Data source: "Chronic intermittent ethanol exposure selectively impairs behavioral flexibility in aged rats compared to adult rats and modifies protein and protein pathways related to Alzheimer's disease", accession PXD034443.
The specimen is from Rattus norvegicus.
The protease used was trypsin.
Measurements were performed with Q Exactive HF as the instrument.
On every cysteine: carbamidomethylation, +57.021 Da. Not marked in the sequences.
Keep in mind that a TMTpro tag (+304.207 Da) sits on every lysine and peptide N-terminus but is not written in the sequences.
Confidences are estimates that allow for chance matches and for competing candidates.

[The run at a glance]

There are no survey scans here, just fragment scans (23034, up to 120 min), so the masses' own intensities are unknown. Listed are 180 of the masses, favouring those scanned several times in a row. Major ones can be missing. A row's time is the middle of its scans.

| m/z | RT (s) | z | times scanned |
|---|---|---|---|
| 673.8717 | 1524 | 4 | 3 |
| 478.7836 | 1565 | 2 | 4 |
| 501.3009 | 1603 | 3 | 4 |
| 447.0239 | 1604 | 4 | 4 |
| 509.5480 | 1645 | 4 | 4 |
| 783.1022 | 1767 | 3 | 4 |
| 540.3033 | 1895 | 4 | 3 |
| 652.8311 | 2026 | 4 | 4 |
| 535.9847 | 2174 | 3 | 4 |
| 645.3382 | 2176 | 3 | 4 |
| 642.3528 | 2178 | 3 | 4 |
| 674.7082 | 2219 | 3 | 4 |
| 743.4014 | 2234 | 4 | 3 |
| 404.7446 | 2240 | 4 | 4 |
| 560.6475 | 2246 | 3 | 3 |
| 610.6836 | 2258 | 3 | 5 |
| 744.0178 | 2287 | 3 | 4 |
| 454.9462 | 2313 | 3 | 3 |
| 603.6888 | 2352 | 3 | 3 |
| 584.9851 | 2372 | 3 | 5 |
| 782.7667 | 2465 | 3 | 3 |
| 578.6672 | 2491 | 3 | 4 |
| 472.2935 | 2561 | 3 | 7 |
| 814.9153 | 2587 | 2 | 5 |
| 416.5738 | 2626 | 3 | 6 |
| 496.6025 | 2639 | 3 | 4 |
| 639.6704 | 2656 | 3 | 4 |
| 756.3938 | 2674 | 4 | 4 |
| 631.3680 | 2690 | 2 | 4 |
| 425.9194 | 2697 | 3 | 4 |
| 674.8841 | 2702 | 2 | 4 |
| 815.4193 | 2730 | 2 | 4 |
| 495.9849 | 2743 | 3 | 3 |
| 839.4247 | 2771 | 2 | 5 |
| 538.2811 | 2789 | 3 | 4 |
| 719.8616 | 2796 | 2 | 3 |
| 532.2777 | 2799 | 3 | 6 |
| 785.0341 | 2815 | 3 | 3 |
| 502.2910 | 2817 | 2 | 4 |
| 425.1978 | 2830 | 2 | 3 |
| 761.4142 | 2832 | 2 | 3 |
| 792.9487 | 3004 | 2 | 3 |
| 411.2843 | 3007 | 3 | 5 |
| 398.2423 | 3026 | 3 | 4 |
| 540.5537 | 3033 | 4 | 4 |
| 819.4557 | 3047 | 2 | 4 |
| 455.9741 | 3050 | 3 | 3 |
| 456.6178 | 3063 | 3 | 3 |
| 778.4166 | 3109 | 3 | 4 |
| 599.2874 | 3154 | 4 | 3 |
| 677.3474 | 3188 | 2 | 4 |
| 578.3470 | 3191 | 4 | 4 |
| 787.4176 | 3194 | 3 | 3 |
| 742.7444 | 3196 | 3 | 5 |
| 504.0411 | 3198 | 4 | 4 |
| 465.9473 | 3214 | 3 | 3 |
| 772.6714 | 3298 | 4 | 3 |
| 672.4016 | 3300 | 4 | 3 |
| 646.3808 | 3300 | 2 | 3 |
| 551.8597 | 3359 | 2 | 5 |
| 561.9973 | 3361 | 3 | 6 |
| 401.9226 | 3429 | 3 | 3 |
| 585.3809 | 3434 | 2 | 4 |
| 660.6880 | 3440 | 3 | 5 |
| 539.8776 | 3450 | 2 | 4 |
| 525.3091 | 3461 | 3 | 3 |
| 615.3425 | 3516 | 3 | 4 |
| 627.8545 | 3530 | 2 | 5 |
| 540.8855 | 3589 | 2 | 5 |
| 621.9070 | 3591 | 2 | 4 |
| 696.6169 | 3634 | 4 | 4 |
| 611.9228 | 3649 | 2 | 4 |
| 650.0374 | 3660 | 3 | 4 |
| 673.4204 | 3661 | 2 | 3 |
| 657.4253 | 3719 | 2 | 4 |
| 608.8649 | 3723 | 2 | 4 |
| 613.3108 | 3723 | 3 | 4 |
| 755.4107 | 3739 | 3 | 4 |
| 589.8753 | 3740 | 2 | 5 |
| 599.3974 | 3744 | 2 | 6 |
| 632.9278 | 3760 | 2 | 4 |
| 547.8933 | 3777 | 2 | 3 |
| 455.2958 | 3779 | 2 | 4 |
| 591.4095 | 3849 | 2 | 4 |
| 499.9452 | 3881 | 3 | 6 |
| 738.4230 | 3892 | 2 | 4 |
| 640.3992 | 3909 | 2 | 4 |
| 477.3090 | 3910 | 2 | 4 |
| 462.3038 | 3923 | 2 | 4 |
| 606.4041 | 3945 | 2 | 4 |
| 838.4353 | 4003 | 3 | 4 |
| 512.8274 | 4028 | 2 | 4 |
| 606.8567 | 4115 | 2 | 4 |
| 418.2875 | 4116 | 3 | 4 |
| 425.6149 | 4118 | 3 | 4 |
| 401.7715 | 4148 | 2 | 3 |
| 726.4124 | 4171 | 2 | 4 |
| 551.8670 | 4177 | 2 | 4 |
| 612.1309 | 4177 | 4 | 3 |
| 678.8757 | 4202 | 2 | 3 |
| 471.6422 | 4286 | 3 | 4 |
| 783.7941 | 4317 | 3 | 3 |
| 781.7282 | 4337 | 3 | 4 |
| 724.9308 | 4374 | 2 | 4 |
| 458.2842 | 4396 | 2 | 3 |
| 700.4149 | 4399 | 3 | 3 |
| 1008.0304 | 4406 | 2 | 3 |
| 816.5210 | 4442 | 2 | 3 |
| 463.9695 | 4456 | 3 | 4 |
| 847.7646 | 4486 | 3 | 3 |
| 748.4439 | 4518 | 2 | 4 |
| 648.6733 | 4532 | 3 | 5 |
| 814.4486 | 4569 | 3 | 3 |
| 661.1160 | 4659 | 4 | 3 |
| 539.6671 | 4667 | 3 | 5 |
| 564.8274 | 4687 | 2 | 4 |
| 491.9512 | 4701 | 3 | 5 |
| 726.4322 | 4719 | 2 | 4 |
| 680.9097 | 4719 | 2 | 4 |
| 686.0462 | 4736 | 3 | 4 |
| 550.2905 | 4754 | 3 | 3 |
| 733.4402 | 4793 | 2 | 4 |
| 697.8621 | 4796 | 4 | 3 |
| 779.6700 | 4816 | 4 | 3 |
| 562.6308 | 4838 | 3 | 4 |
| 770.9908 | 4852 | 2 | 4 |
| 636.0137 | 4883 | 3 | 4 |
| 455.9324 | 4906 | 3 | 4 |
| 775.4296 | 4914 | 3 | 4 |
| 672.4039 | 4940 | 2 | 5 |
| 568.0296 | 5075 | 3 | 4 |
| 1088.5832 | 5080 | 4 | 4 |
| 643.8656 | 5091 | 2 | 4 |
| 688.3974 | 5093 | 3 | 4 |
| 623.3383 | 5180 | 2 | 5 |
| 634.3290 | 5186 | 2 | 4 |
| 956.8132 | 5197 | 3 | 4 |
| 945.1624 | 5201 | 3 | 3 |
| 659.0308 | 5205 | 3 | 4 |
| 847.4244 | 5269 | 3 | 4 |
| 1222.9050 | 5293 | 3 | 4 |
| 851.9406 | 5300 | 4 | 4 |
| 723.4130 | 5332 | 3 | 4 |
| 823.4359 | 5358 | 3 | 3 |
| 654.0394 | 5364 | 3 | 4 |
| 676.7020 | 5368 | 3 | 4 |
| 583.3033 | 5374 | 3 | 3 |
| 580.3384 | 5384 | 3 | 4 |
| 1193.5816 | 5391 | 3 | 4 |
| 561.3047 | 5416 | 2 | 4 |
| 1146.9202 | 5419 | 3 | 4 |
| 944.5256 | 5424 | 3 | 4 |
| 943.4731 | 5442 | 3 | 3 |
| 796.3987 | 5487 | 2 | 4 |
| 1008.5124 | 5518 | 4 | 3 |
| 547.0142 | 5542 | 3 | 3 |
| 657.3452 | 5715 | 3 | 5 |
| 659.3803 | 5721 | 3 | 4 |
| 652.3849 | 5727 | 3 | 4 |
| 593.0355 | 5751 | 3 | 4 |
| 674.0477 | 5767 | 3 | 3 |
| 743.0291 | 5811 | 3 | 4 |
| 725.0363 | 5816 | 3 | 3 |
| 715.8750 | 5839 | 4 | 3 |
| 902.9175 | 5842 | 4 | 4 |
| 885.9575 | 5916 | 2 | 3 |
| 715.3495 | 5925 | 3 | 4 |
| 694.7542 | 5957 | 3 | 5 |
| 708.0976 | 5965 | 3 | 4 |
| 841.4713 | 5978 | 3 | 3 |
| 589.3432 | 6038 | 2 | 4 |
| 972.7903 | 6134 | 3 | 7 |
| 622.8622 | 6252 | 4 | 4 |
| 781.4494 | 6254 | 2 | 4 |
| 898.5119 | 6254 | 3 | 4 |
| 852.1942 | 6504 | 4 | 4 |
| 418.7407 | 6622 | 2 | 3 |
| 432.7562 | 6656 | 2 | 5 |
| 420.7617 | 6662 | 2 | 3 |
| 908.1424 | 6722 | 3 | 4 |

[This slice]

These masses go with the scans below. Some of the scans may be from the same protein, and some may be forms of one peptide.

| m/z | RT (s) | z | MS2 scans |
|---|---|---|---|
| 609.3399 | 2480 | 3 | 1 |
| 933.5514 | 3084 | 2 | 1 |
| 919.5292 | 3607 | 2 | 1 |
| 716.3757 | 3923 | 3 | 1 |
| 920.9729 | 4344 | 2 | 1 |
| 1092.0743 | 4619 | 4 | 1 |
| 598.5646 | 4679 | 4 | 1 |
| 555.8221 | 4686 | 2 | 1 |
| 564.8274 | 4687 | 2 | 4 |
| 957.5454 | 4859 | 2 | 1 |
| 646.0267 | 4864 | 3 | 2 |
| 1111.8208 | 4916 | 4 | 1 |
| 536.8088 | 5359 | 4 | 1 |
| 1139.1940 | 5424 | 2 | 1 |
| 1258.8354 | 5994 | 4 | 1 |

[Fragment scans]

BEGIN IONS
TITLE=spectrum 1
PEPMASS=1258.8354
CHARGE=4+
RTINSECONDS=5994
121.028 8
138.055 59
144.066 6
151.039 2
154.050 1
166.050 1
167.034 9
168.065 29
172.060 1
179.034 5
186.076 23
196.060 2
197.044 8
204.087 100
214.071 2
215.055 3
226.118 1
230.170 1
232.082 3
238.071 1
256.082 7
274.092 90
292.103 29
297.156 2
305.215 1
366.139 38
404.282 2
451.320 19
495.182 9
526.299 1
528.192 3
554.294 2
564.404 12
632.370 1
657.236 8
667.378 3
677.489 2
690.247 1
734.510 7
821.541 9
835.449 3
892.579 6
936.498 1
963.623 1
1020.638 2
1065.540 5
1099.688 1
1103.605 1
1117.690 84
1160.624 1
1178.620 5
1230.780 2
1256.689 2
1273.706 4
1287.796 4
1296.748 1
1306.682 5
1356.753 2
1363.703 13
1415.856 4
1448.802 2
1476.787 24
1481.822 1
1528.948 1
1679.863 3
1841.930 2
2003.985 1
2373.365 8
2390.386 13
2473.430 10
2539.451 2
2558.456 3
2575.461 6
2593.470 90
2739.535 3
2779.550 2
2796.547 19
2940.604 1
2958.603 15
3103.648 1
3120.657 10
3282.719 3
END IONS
First choice: NN(HexNAc4Hex5Fuc1NeuAc3)VTEIQGIPGAASGLIK
Confidence: 0.90
Protein: Solute carrier family 12 member 5 (Slc12a5, Q63633)
Ion assignments:
HexNAc oxonium	204.087
Y1	2593.470
NeuAc-H2O oxonium	274.092
y9	1117.690
HexNAc fragment oxonium	138.055
HexHexNAc oxonium	366.139
HexNAc-2H2O oxonium	168.065
NeuAc oxonium	292.103
HexNAc-H2O oxonium	186.076
Y2	2796.547
y1	451.320
Y3	2958.603
Y0	2390.386
y2	564.404
Y4	3120.657
y5	821.541
HexHexNAcNeuAc oxonium	657.236
y4	734.510
y6	892.579
HexNAc fragment oxonium	144.066
y12	1415.856
b9	1273.706
y11	1287.796
Hex2HexNAc oxonium	528.192
Y1+Fuc	2739.535
Y5	3282.719
b9-NH3	1256.689
y3	677.489
y8	1020.638
int(PGAA)	297.156
y10	1230.780
b8	1160.624
y13	1528.948
y7	963.623
int(PGA)	226.118
b7	1103.605
y9-H2O	1099.688
b3	632.370
tag ion	305.215

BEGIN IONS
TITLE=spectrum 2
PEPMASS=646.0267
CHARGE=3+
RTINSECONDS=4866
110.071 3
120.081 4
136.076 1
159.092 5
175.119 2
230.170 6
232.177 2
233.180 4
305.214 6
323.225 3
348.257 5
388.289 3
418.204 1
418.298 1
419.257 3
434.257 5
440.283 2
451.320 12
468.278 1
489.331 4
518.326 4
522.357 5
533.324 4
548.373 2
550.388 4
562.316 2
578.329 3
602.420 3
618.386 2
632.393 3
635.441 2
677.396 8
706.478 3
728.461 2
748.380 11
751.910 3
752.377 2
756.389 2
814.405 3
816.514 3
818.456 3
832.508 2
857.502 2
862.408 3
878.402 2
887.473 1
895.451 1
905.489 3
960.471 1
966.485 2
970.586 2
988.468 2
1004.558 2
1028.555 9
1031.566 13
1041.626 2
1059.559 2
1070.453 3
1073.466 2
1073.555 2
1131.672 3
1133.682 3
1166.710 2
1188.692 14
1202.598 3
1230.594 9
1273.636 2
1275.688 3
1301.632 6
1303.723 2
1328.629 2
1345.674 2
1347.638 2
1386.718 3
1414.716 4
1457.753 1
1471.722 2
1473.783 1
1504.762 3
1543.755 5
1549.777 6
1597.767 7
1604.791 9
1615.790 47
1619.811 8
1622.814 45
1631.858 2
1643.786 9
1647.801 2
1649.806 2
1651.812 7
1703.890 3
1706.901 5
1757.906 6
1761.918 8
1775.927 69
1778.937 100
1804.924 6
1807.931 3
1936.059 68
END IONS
First choice: EQADFAIEALAK and a sodium ion in place of a proton (+21.982 Da), position not fixed by the fragments
Confidence: 0.25
Alternatives: EQADFALEALAK plus a sodium ion in place of a proton (+21.982 Da), site not determined (0.10)
These differ only by I and L, which have the same mass.
Protein: Myosin-9 (Myh9, Q62812) (or a close relative), if the peptide is right
Ion assignments (first sequence):
prec	1936.059
y8	1188.692
y1	451.320
b4	748.380
b8	1230.594
b9	1301.632
tag ion	305.214
y2	522.357
b1	434.257
F immonium	120.081
b10	1414.716
a10	1386.718
a8	1202.598
y4	706.478
y11++	751.910
y3	635.441
a9	1273.636
y5	857.502
b2	562.316
y9	1303.723
y6	970.586
b6	966.485
y7	1041.626
b5	895.451

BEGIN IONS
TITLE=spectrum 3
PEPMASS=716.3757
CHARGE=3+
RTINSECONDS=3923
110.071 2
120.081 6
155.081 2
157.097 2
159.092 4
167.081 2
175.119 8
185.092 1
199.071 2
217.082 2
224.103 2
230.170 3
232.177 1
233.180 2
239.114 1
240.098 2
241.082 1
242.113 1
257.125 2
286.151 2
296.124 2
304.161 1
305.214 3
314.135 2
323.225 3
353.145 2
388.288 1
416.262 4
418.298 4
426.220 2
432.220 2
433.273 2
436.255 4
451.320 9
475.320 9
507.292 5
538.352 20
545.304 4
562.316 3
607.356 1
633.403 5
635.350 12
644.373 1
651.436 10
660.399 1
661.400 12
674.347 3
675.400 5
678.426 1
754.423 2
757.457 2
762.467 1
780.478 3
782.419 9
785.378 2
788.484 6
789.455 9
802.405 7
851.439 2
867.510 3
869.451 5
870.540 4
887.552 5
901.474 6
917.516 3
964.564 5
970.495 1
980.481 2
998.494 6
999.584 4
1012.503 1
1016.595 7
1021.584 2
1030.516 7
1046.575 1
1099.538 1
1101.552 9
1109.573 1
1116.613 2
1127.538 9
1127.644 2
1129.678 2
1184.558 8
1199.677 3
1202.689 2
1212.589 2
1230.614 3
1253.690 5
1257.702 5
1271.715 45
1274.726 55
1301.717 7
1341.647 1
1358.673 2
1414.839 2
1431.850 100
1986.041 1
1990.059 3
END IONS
First choice: LGWQQQ(deam)AEVQELQER
Confidence: 0.60
Alternatives: LGWQQQAEVQELQER isolated at M+1 (0.40)
Deamidation and a 13C precursor both add about 1 Da.
Protein: RCG42525 (Mtus2, A6K190)
Ion assignments (first sequence):
b3	661.400
y9	1101.552
b4	789.455
b2	475.320
y1	175.119
y6	802.405
y8	1030.516
y7	901.474
a3	633.403
b1	418.298
y4	545.304
W immonium	159.092
tag ion	305.214
y5	674.347
b5	917.516
y10-H2O	1212.589
y3	432.220
y6-NH3	785.378
y2-H2O	286.151
y8-H2O	1012.503
y2	304.161

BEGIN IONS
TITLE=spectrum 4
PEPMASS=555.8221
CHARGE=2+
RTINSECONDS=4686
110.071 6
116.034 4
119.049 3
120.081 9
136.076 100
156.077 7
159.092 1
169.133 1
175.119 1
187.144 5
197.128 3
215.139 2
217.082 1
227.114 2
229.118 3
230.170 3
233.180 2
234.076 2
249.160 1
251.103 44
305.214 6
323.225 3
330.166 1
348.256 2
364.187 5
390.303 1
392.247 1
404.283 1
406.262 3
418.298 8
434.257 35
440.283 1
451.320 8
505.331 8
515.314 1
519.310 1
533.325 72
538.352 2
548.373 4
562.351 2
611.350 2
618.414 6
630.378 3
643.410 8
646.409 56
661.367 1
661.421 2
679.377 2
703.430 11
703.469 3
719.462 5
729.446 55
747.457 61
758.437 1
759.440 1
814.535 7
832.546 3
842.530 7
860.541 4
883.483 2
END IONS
First choice: EVITIYS(-h2o)
Confidence: 0.90
Protein: Solute carrier family 12 member 5 (Slc12a5, Q63633) (or a close relative)
Ion assignments:
Y immonium	136.076
b2	533.325
b4	747.457
b3	646.409
b4-H2O	729.446
y2	251.103
b1	434.257
a2	505.331
b5-H2O	842.530
a3	618.414
tag ion	305.214
y3	364.187
a4	719.462
int(IT-CO)	187.144
b5	860.541
a1	406.262
int(IT-H2O)	197.128
a5	832.546
int(IT)	215.139
b2-H2O	515.314

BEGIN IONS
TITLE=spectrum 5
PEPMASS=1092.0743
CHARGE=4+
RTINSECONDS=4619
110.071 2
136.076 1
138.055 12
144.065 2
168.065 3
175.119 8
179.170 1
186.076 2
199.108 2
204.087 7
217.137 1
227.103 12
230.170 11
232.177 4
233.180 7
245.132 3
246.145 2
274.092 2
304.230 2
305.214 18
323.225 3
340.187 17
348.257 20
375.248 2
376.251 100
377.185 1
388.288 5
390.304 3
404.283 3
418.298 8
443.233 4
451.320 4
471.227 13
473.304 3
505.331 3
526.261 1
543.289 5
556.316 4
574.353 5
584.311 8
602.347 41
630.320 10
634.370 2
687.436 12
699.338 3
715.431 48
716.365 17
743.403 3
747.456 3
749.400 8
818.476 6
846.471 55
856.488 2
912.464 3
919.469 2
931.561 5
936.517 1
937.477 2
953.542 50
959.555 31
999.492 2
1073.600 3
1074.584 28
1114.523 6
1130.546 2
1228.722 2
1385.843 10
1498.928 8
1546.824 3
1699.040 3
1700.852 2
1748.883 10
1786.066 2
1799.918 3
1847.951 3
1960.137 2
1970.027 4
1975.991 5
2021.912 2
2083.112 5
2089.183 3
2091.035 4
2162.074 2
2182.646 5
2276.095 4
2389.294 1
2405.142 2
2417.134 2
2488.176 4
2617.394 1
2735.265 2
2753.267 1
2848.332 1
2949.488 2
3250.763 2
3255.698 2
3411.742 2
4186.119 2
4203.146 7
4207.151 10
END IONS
First choice: ISEN(deam)YSDKSDVENADESSSSILKPLISPAAER
Confidence: 0.99
Protein: Electrogenic sodium bicarbonate cotransporter 1 (Slc4a4, Q9JI66)
Ion assignments:
y9	953.542
tag ion	305.214
b10	1748.883
y6	630.320
y10	1385.843
y11	1498.928
y1	175.119
b4	749.400
b1	418.298
b7	1114.523
y5	543.289
b13	2091.035
y7	743.403
a1	390.304
y17	2089.183
b11	1847.951
b8	1546.824
b2	505.331
b5	912.464
y13	1699.040
y16	1960.137
y8	856.488
b14	2162.074
b3	634.370
b15-NH3++	1130.546
y14	1786.066
b6	999.492
Y immonium	136.076
y22	2617.394
y20	2389.294
y9-NH3	936.517
y5-NH3	526.261

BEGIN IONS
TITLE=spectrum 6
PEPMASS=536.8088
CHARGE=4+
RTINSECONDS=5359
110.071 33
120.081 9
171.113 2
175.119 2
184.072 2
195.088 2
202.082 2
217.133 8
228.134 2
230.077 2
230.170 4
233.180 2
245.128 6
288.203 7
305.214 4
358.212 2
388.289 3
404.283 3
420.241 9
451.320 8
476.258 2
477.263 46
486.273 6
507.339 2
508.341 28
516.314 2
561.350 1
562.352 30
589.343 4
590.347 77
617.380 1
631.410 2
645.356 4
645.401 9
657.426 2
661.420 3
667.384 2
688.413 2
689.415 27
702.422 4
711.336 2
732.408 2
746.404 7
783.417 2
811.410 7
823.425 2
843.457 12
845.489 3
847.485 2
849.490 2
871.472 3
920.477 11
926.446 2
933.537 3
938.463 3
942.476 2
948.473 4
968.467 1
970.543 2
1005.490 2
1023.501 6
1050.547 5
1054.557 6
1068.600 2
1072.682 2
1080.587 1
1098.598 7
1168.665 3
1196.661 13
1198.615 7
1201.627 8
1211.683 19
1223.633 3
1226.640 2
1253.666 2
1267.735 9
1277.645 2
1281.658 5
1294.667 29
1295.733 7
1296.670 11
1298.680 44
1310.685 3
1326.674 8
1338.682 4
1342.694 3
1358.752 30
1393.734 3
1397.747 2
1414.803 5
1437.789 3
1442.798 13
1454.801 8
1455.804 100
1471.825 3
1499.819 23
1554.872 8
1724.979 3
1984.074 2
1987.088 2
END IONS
First choice: not identified

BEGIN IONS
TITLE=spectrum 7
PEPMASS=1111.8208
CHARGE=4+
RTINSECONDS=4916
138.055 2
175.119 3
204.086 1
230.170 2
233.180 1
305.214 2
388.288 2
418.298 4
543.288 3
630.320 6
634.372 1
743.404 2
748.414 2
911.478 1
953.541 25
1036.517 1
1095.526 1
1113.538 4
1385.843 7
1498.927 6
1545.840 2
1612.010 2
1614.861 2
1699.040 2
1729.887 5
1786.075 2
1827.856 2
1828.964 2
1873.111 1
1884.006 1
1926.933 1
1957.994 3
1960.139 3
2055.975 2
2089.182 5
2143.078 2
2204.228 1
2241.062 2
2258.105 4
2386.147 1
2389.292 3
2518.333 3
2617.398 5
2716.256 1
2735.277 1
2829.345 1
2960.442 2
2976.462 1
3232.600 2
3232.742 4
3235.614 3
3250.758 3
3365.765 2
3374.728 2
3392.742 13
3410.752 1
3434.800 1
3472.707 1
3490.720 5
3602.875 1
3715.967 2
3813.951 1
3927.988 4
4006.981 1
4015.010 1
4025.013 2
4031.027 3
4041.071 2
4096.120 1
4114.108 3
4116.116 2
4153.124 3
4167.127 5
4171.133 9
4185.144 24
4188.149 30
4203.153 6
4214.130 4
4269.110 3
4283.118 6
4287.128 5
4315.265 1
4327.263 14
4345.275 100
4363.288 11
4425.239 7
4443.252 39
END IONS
First choice: no reliable match

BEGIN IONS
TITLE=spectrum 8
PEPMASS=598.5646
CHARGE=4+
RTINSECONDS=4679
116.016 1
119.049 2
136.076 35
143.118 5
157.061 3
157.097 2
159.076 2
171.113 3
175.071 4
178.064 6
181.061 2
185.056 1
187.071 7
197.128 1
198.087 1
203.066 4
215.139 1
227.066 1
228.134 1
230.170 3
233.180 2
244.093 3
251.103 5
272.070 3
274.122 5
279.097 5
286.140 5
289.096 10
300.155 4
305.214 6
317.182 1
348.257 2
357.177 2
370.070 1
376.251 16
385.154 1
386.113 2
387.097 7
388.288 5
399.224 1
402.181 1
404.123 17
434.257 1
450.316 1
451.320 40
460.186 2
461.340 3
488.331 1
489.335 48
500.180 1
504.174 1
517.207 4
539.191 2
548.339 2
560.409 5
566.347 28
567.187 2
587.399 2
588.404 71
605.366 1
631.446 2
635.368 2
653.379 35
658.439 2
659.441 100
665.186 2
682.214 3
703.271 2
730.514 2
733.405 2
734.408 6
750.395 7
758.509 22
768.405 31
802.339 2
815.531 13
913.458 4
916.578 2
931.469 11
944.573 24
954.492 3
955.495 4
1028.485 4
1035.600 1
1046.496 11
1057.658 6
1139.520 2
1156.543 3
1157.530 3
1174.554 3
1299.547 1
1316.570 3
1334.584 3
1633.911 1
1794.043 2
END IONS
First choice: ALVAVGEICQDYDSDK
Confidence: 0.99
Protein: Copine 4 (Cpne4, A0ABK0LVU1)
Ion assignments:
b4	659.441
b3	588.404
b2	489.335
y1	451.320
y3	653.379
Y immonium	136.076
y4	768.405
y2	566.347
b7	944.573
b5	758.509
int(CQD)	404.123
b1	376.251
b6	815.531
y6	1046.496
y5	931.469
int(CQ)	289.096
y4-H2O	750.395
int(GE)	187.071
b8	1057.658
tag ion	305.214
int(DY-CO)	251.103
int(VGE)	286.140
int(VA-CO)	143.118
int(IC)	274.122
a3	560.409
int(DY)	279.097
y5-H2O	913.458
int(DS-CO)	175.071
int(DS)	203.066
int(GEI)	300.155
int(ICQD)	517.207
y6-H2O	1028.485
a2	461.340
y8	1334.584
y7	1174.554
y7-NH3	1157.530
int(QD)	244.093
y7-H2O	1156.543
y8-H2O	1316.570
int(VA)	171.113
y3-H2O	635.368
a1	348.257
int(VG)	157.097
a7	916.578
a4	631.446
int(GEIC)	460.186
int(AVGE)	357.177
int(CQDY)	567.187
int(GE-CO)	159.076
y2-H2O	548.339
a5	730.514
int(AVG)	228.134
int(DS-H2O)	185.056
int(ICQ)	402.181
int(VGEI)	399.224

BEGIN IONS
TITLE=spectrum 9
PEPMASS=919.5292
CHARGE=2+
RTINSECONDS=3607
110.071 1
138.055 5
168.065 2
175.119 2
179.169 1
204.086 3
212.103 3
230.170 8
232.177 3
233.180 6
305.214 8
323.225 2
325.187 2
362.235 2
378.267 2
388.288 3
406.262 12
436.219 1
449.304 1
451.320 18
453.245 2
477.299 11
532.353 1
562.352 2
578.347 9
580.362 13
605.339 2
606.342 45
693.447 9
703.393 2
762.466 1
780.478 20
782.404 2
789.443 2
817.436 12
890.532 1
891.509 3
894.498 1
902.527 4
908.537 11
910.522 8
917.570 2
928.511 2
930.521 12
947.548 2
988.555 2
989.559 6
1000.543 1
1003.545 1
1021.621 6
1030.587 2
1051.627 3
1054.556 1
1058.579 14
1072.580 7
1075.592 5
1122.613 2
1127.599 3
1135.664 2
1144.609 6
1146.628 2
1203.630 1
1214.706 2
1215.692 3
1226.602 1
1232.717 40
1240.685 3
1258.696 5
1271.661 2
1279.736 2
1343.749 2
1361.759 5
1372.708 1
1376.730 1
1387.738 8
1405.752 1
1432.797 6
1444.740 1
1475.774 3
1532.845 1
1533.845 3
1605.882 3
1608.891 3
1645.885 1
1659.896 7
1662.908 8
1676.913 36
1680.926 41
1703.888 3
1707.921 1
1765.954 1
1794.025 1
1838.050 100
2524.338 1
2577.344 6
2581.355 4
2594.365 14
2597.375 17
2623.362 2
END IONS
First choice: TAEPNLQSLEK
Confidence: 0.99
Protein: Protein tweety homolog (Ttyh3, A0A0G2K0W3)
Ion assignments:
prec	1838.050
b3	606.342
y8	1232.717
y4	780.478
y1	451.320
b7	1058.579
y2	580.362
b1	406.262
b5	817.436
b6	930.521
y5	908.537
b2	477.299
a3	578.347
y3	693.447
b10	1387.738
tag ion	305.214
prec-H2O++	910.522
y6	1021.621
y10	1432.797
b9	1258.696
y9	1361.759
a6	902.527
y5-NH3	891.509
b8-H2O	1127.599
b9-H2O	1240.685
y8-NH3	1215.692
int(PN)	212.103
int(PNLQ)	453.245
y7	1135.664
a7	1030.587
int(PNL)	325.187
y8-H2O	1214.706
y9-H2O	1343.749
y2-H2O	562.352
a1	378.267
b4	703.393
a5	789.443
a2	449.304
y5-H2O	890.532
y4-H2O	762.466

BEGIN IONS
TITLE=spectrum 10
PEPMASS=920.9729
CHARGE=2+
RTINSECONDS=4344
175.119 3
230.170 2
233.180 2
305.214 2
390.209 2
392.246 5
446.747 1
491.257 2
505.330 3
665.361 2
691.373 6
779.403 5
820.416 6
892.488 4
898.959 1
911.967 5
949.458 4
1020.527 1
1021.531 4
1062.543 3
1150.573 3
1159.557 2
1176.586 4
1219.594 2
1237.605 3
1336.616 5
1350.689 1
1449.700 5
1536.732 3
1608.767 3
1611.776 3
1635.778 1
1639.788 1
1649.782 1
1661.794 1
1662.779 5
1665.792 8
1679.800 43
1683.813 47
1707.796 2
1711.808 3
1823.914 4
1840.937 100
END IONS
First choice: SLCNLEESITSAGR
Confidence: 0.99
Protein: Family with sequence similarity 98, member B (Fam98b, D4AE02)
Ion assignments:
prec	1840.937
y7	691.373
y8	820.416
y12	1336.616
prec-H2O++	911.967
b1	392.246
y13	1449.700
b4	779.403
b6	1021.531
y11	1176.586
y9	949.458
b5	892.488
b7	1150.573
b8	1237.605
y10	1062.543
y1	175.119
b2	505.330
b3	665.361
y5	491.257
tag ion	305.214
y4	390.209
y11-NH3	1159.557
b8-H2O	1219.594
b9	1350.689

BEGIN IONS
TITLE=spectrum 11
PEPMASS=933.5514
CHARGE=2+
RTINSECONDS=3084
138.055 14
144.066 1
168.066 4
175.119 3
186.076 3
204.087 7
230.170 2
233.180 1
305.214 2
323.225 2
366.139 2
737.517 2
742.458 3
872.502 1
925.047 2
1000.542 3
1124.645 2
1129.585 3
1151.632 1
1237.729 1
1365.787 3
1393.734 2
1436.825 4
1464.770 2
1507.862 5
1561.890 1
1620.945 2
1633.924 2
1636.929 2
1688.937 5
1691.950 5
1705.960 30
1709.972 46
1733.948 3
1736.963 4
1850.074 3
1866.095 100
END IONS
First choice: KEEELQAALAR
Confidence: 0.90
Protein: Myosin-9 (Myh9, Q62812)
Ion assignments:
prec	1866.095
b8	1507.862
b7	1436.825
y1	175.119
y7	742.458
b6	1365.787
y9	1000.542
y10	1129.585
b9	1620.945
b4	1124.645
b1	737.517
tag ion	305.214
b5	1237.729

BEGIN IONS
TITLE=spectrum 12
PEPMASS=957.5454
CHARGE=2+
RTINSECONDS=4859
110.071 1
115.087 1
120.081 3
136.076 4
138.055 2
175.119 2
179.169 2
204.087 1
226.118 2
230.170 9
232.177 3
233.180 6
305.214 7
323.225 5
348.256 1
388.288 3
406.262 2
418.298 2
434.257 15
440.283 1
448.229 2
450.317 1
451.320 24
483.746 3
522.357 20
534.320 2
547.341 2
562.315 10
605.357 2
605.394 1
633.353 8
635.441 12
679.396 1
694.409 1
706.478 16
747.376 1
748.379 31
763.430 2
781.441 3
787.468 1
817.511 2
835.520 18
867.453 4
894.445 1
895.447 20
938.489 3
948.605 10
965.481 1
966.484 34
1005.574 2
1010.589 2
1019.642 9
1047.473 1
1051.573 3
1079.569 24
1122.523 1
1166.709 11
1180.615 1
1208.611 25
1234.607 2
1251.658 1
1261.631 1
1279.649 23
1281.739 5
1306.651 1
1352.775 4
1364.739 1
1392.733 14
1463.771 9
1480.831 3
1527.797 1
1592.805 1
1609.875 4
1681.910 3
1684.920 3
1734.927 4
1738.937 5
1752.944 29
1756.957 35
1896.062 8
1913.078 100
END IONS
First choice: EQADFAIEALAK
Confidence: 0.50
Alternatives: EQADFALEALAK (0.50)
These differ only by I and L, which have the same mass.
Protein: Myosin-9 (Myh9, Q62812) (or a close relative)
Ion assignments (first sequence):
b6	966.484
b4	748.379
b8	1208.611
b7	1079.569
y1	451.320
b9	1279.649
y2	522.357
b5	895.447
y5	835.520
y4	706.478
b1	434.257
b10	1392.733
y3	635.441
y8	1166.709
y6	948.605
b2	562.315
b11	1463.771
y7	1019.642
b3	633.353
tag ion	305.214
y9	1281.739
a5	867.453
y10	1352.775
y11	1480.831
F immonium	120.081
a6	938.489
a7	1051.573
a1	406.262
y5-H2O	817.511
a3	605.357
a2	534.320
b9-H2O	1261.631
a8	1180.615
a10	1364.739
a9	1251.658

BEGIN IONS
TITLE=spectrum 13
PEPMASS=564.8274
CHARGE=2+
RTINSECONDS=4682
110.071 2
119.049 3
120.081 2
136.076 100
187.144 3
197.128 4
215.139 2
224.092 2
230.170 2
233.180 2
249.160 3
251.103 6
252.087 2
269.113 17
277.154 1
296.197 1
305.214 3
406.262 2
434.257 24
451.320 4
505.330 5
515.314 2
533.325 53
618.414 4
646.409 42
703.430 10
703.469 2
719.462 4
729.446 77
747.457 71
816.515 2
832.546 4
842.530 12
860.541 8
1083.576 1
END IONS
Compared with scan 4, the neutral mass is about 18.01 Da heavier. Shared peaks include that scan's b1, b2, b3, b4 and b5. Shifted by that mass: scan 4's y2 to 269.113.
First choice: EVITIYS
Confidence: 0.95
Protein: Solute carrier family 12 member 5 (Slc12a5, Q63633) (or a close relative)
Ion assignments:
Y immonium	136.076
b4-H2O	729.446
b4	747.457
b2	533.325
b3	646.409
b1	434.257
y2	269.113
b5-H2O	842.530
b5	860.541
y2-H2O	251.103
a2	505.330
a5	832.546
a4	719.462
a3	618.414
int(IT-H2O)	197.128
int(IT-CO)	187.144
int(IY-CO)	249.160
tag ion	305.214
a1	406.262
int(IT)	215.139
b2-H2O	515.314
int(IY)	277.154

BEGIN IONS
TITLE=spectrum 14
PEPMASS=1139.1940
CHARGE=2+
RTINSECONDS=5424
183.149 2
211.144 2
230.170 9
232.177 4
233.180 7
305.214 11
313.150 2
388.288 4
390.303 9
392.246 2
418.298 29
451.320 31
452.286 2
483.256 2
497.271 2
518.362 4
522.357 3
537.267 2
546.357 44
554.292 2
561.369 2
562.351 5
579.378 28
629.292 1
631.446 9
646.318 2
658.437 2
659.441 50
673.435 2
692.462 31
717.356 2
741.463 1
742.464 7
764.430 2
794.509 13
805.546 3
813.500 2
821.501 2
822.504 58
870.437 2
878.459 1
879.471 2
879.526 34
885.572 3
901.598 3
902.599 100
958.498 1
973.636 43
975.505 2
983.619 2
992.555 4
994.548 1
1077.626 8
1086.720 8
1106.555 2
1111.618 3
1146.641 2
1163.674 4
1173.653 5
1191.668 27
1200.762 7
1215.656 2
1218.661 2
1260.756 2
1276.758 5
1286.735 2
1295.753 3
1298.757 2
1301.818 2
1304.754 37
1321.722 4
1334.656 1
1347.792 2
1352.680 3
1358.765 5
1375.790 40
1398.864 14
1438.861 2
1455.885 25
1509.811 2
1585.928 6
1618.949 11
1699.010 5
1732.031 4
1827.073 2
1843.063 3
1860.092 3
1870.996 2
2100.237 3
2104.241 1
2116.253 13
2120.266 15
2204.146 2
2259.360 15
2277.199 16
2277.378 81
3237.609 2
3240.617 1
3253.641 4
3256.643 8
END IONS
First choice: LQLYGPTNIAPIIQK
Confidence: 0.99
Protein: Copine 4 (Cpne4, A0ABK0LVU1)
Ion assignments:
y5	902.599
prec	2277.378
b4	822.504
b3	659.441
b2	546.357
y6	973.636
b10	1375.790
b9	1304.754
b5	879.526
y3	692.462
y1	451.320
b1	418.298
y2	579.378
b8	1191.668
y11	1455.885
y10	1398.864
a4	794.509
tag ion	305.214
y12	1618.949
a3	631.446
a1	390.303
y7	1086.720
b7	1077.626
y8	1200.762
b12	1585.928
b10-NH3	1358.765
b8-H2O	1173.653
y2-NH3	562.351
a9	1276.758
b13	1699.010
a8	1163.674
a2	518.362
y13	1732.031
y14	1860.092
y5-NH3	885.572
y14-NH3	1843.063
y4	805.546
b14	1827.073
int(PI)	211.144
y11-NH3	1438.861
int(PI-CO)	183.149
int(PTNIA)	497.271
b9-H2O	1286.735
int(PIIQ)	452.286
y2-H2O	561.369
y9	1301.818
a10	1347.792
int(PTN)	313.150

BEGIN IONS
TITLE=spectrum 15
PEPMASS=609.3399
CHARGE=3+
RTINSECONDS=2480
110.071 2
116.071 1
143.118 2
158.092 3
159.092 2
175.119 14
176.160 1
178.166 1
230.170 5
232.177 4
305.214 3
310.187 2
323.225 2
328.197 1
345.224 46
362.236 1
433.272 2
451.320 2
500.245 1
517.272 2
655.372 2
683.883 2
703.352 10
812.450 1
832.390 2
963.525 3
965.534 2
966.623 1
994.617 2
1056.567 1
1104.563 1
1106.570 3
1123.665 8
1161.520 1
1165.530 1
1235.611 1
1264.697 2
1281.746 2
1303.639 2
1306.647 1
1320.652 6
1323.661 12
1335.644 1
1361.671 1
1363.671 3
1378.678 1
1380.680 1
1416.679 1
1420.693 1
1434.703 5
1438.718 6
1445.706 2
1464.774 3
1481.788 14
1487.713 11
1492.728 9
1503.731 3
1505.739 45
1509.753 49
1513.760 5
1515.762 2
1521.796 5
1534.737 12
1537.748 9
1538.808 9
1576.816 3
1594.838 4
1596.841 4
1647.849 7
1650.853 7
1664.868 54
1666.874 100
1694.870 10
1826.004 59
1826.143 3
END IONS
First choice: GAEKEWGDGIR
Confidence: 0.99
Protein: Solute carrier family 12 member 5 (Slc12a5, Q63633) (or a close relative)
Ion assignments:
prec	1826.004
y3	345.224
y1	175.119
b8	1481.788
y6	703.352
b9	1538.808
b5	1123.665
y1-NH3	158.092
y10	1464.774
tag ion	305.214
b4	994.617
y8	1264.697
y5	517.272
W immonium	159.092
b7++	683.883
b6++	655.372
y7	832.390
b2	433.272
b1	362.236
y3-NH3	328.197
y5-NH3	500.245
a4	966.623

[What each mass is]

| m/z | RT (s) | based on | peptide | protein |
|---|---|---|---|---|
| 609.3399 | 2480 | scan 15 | GAEKEWGDGIR | Slc12a5 (or a close relative) |
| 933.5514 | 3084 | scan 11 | KEEELQAALAR | Myh9 |
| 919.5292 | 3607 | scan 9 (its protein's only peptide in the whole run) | TAEPNLQSLEK | Ttyh3 (rests on one peptide) |
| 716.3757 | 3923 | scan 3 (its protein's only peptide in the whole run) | LGWQQQ(deam)AEVQELQER (uncertain) | Mtus2 (rests on one peptide) |
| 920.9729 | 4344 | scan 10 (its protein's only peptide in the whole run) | SLCNLEESITSAGR | Fam98b (rests on one peptide) |
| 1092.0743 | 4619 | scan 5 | ISEN(deam)YSDKSDVENADESSSSILKPLISPAAER | Slc4a4 |
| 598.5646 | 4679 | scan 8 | ALVAVGEICQDYDSDK | Cpne4 |
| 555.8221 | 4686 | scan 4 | EVITIYS(-h2o) | Slc12a5 (or a close relative) |
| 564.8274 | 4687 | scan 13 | EVITIYS | Slc12a5 (or a close relative) |
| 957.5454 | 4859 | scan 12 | EQADFAIEALAK (I or L uncertain) | Myh9 (or a close relative) |
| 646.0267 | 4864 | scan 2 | EQADFAIEALAK with a sodium ion in place of a proton (+21.982 Da) (unlocalised) (only a guess) | Myh9 (or a close relative), if the peptide is right |
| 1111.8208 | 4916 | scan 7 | unassigned | - |
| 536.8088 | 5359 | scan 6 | unassigned | - |
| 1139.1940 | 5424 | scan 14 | LQLYGPTNIAPIIQK | Cpne4 |
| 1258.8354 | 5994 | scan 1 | NN(HexNAc4Hex5Fuc1NeuAc3)VTEIQGIPGAASGLIK | Slc12a5 |

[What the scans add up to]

- Scans 1, 4, 13 and 15: 3 peptides of Solute carrier family 12 member 5 (Slc12a5, Q63633). These scans cover residues 361-378, 659-669 and 1133-1139 of its 1139 residues. 2 of the peptides could also come from a close relative.
- Scans 8 and 14: 2 peptides of Copine 4 (Cpne4, A0ABK0LVU1). These scans cover residues 359-374 and 423-437 of its 575 residues.
- Scans 11 and 12: 2 peptides of Myosin-9 (Myh9, Q62812). These scans cover residues 408-419 and 1081-1091 of its 1961 residues. 1 of the peptides could also come from a close relative. Scan 2 may belong here too.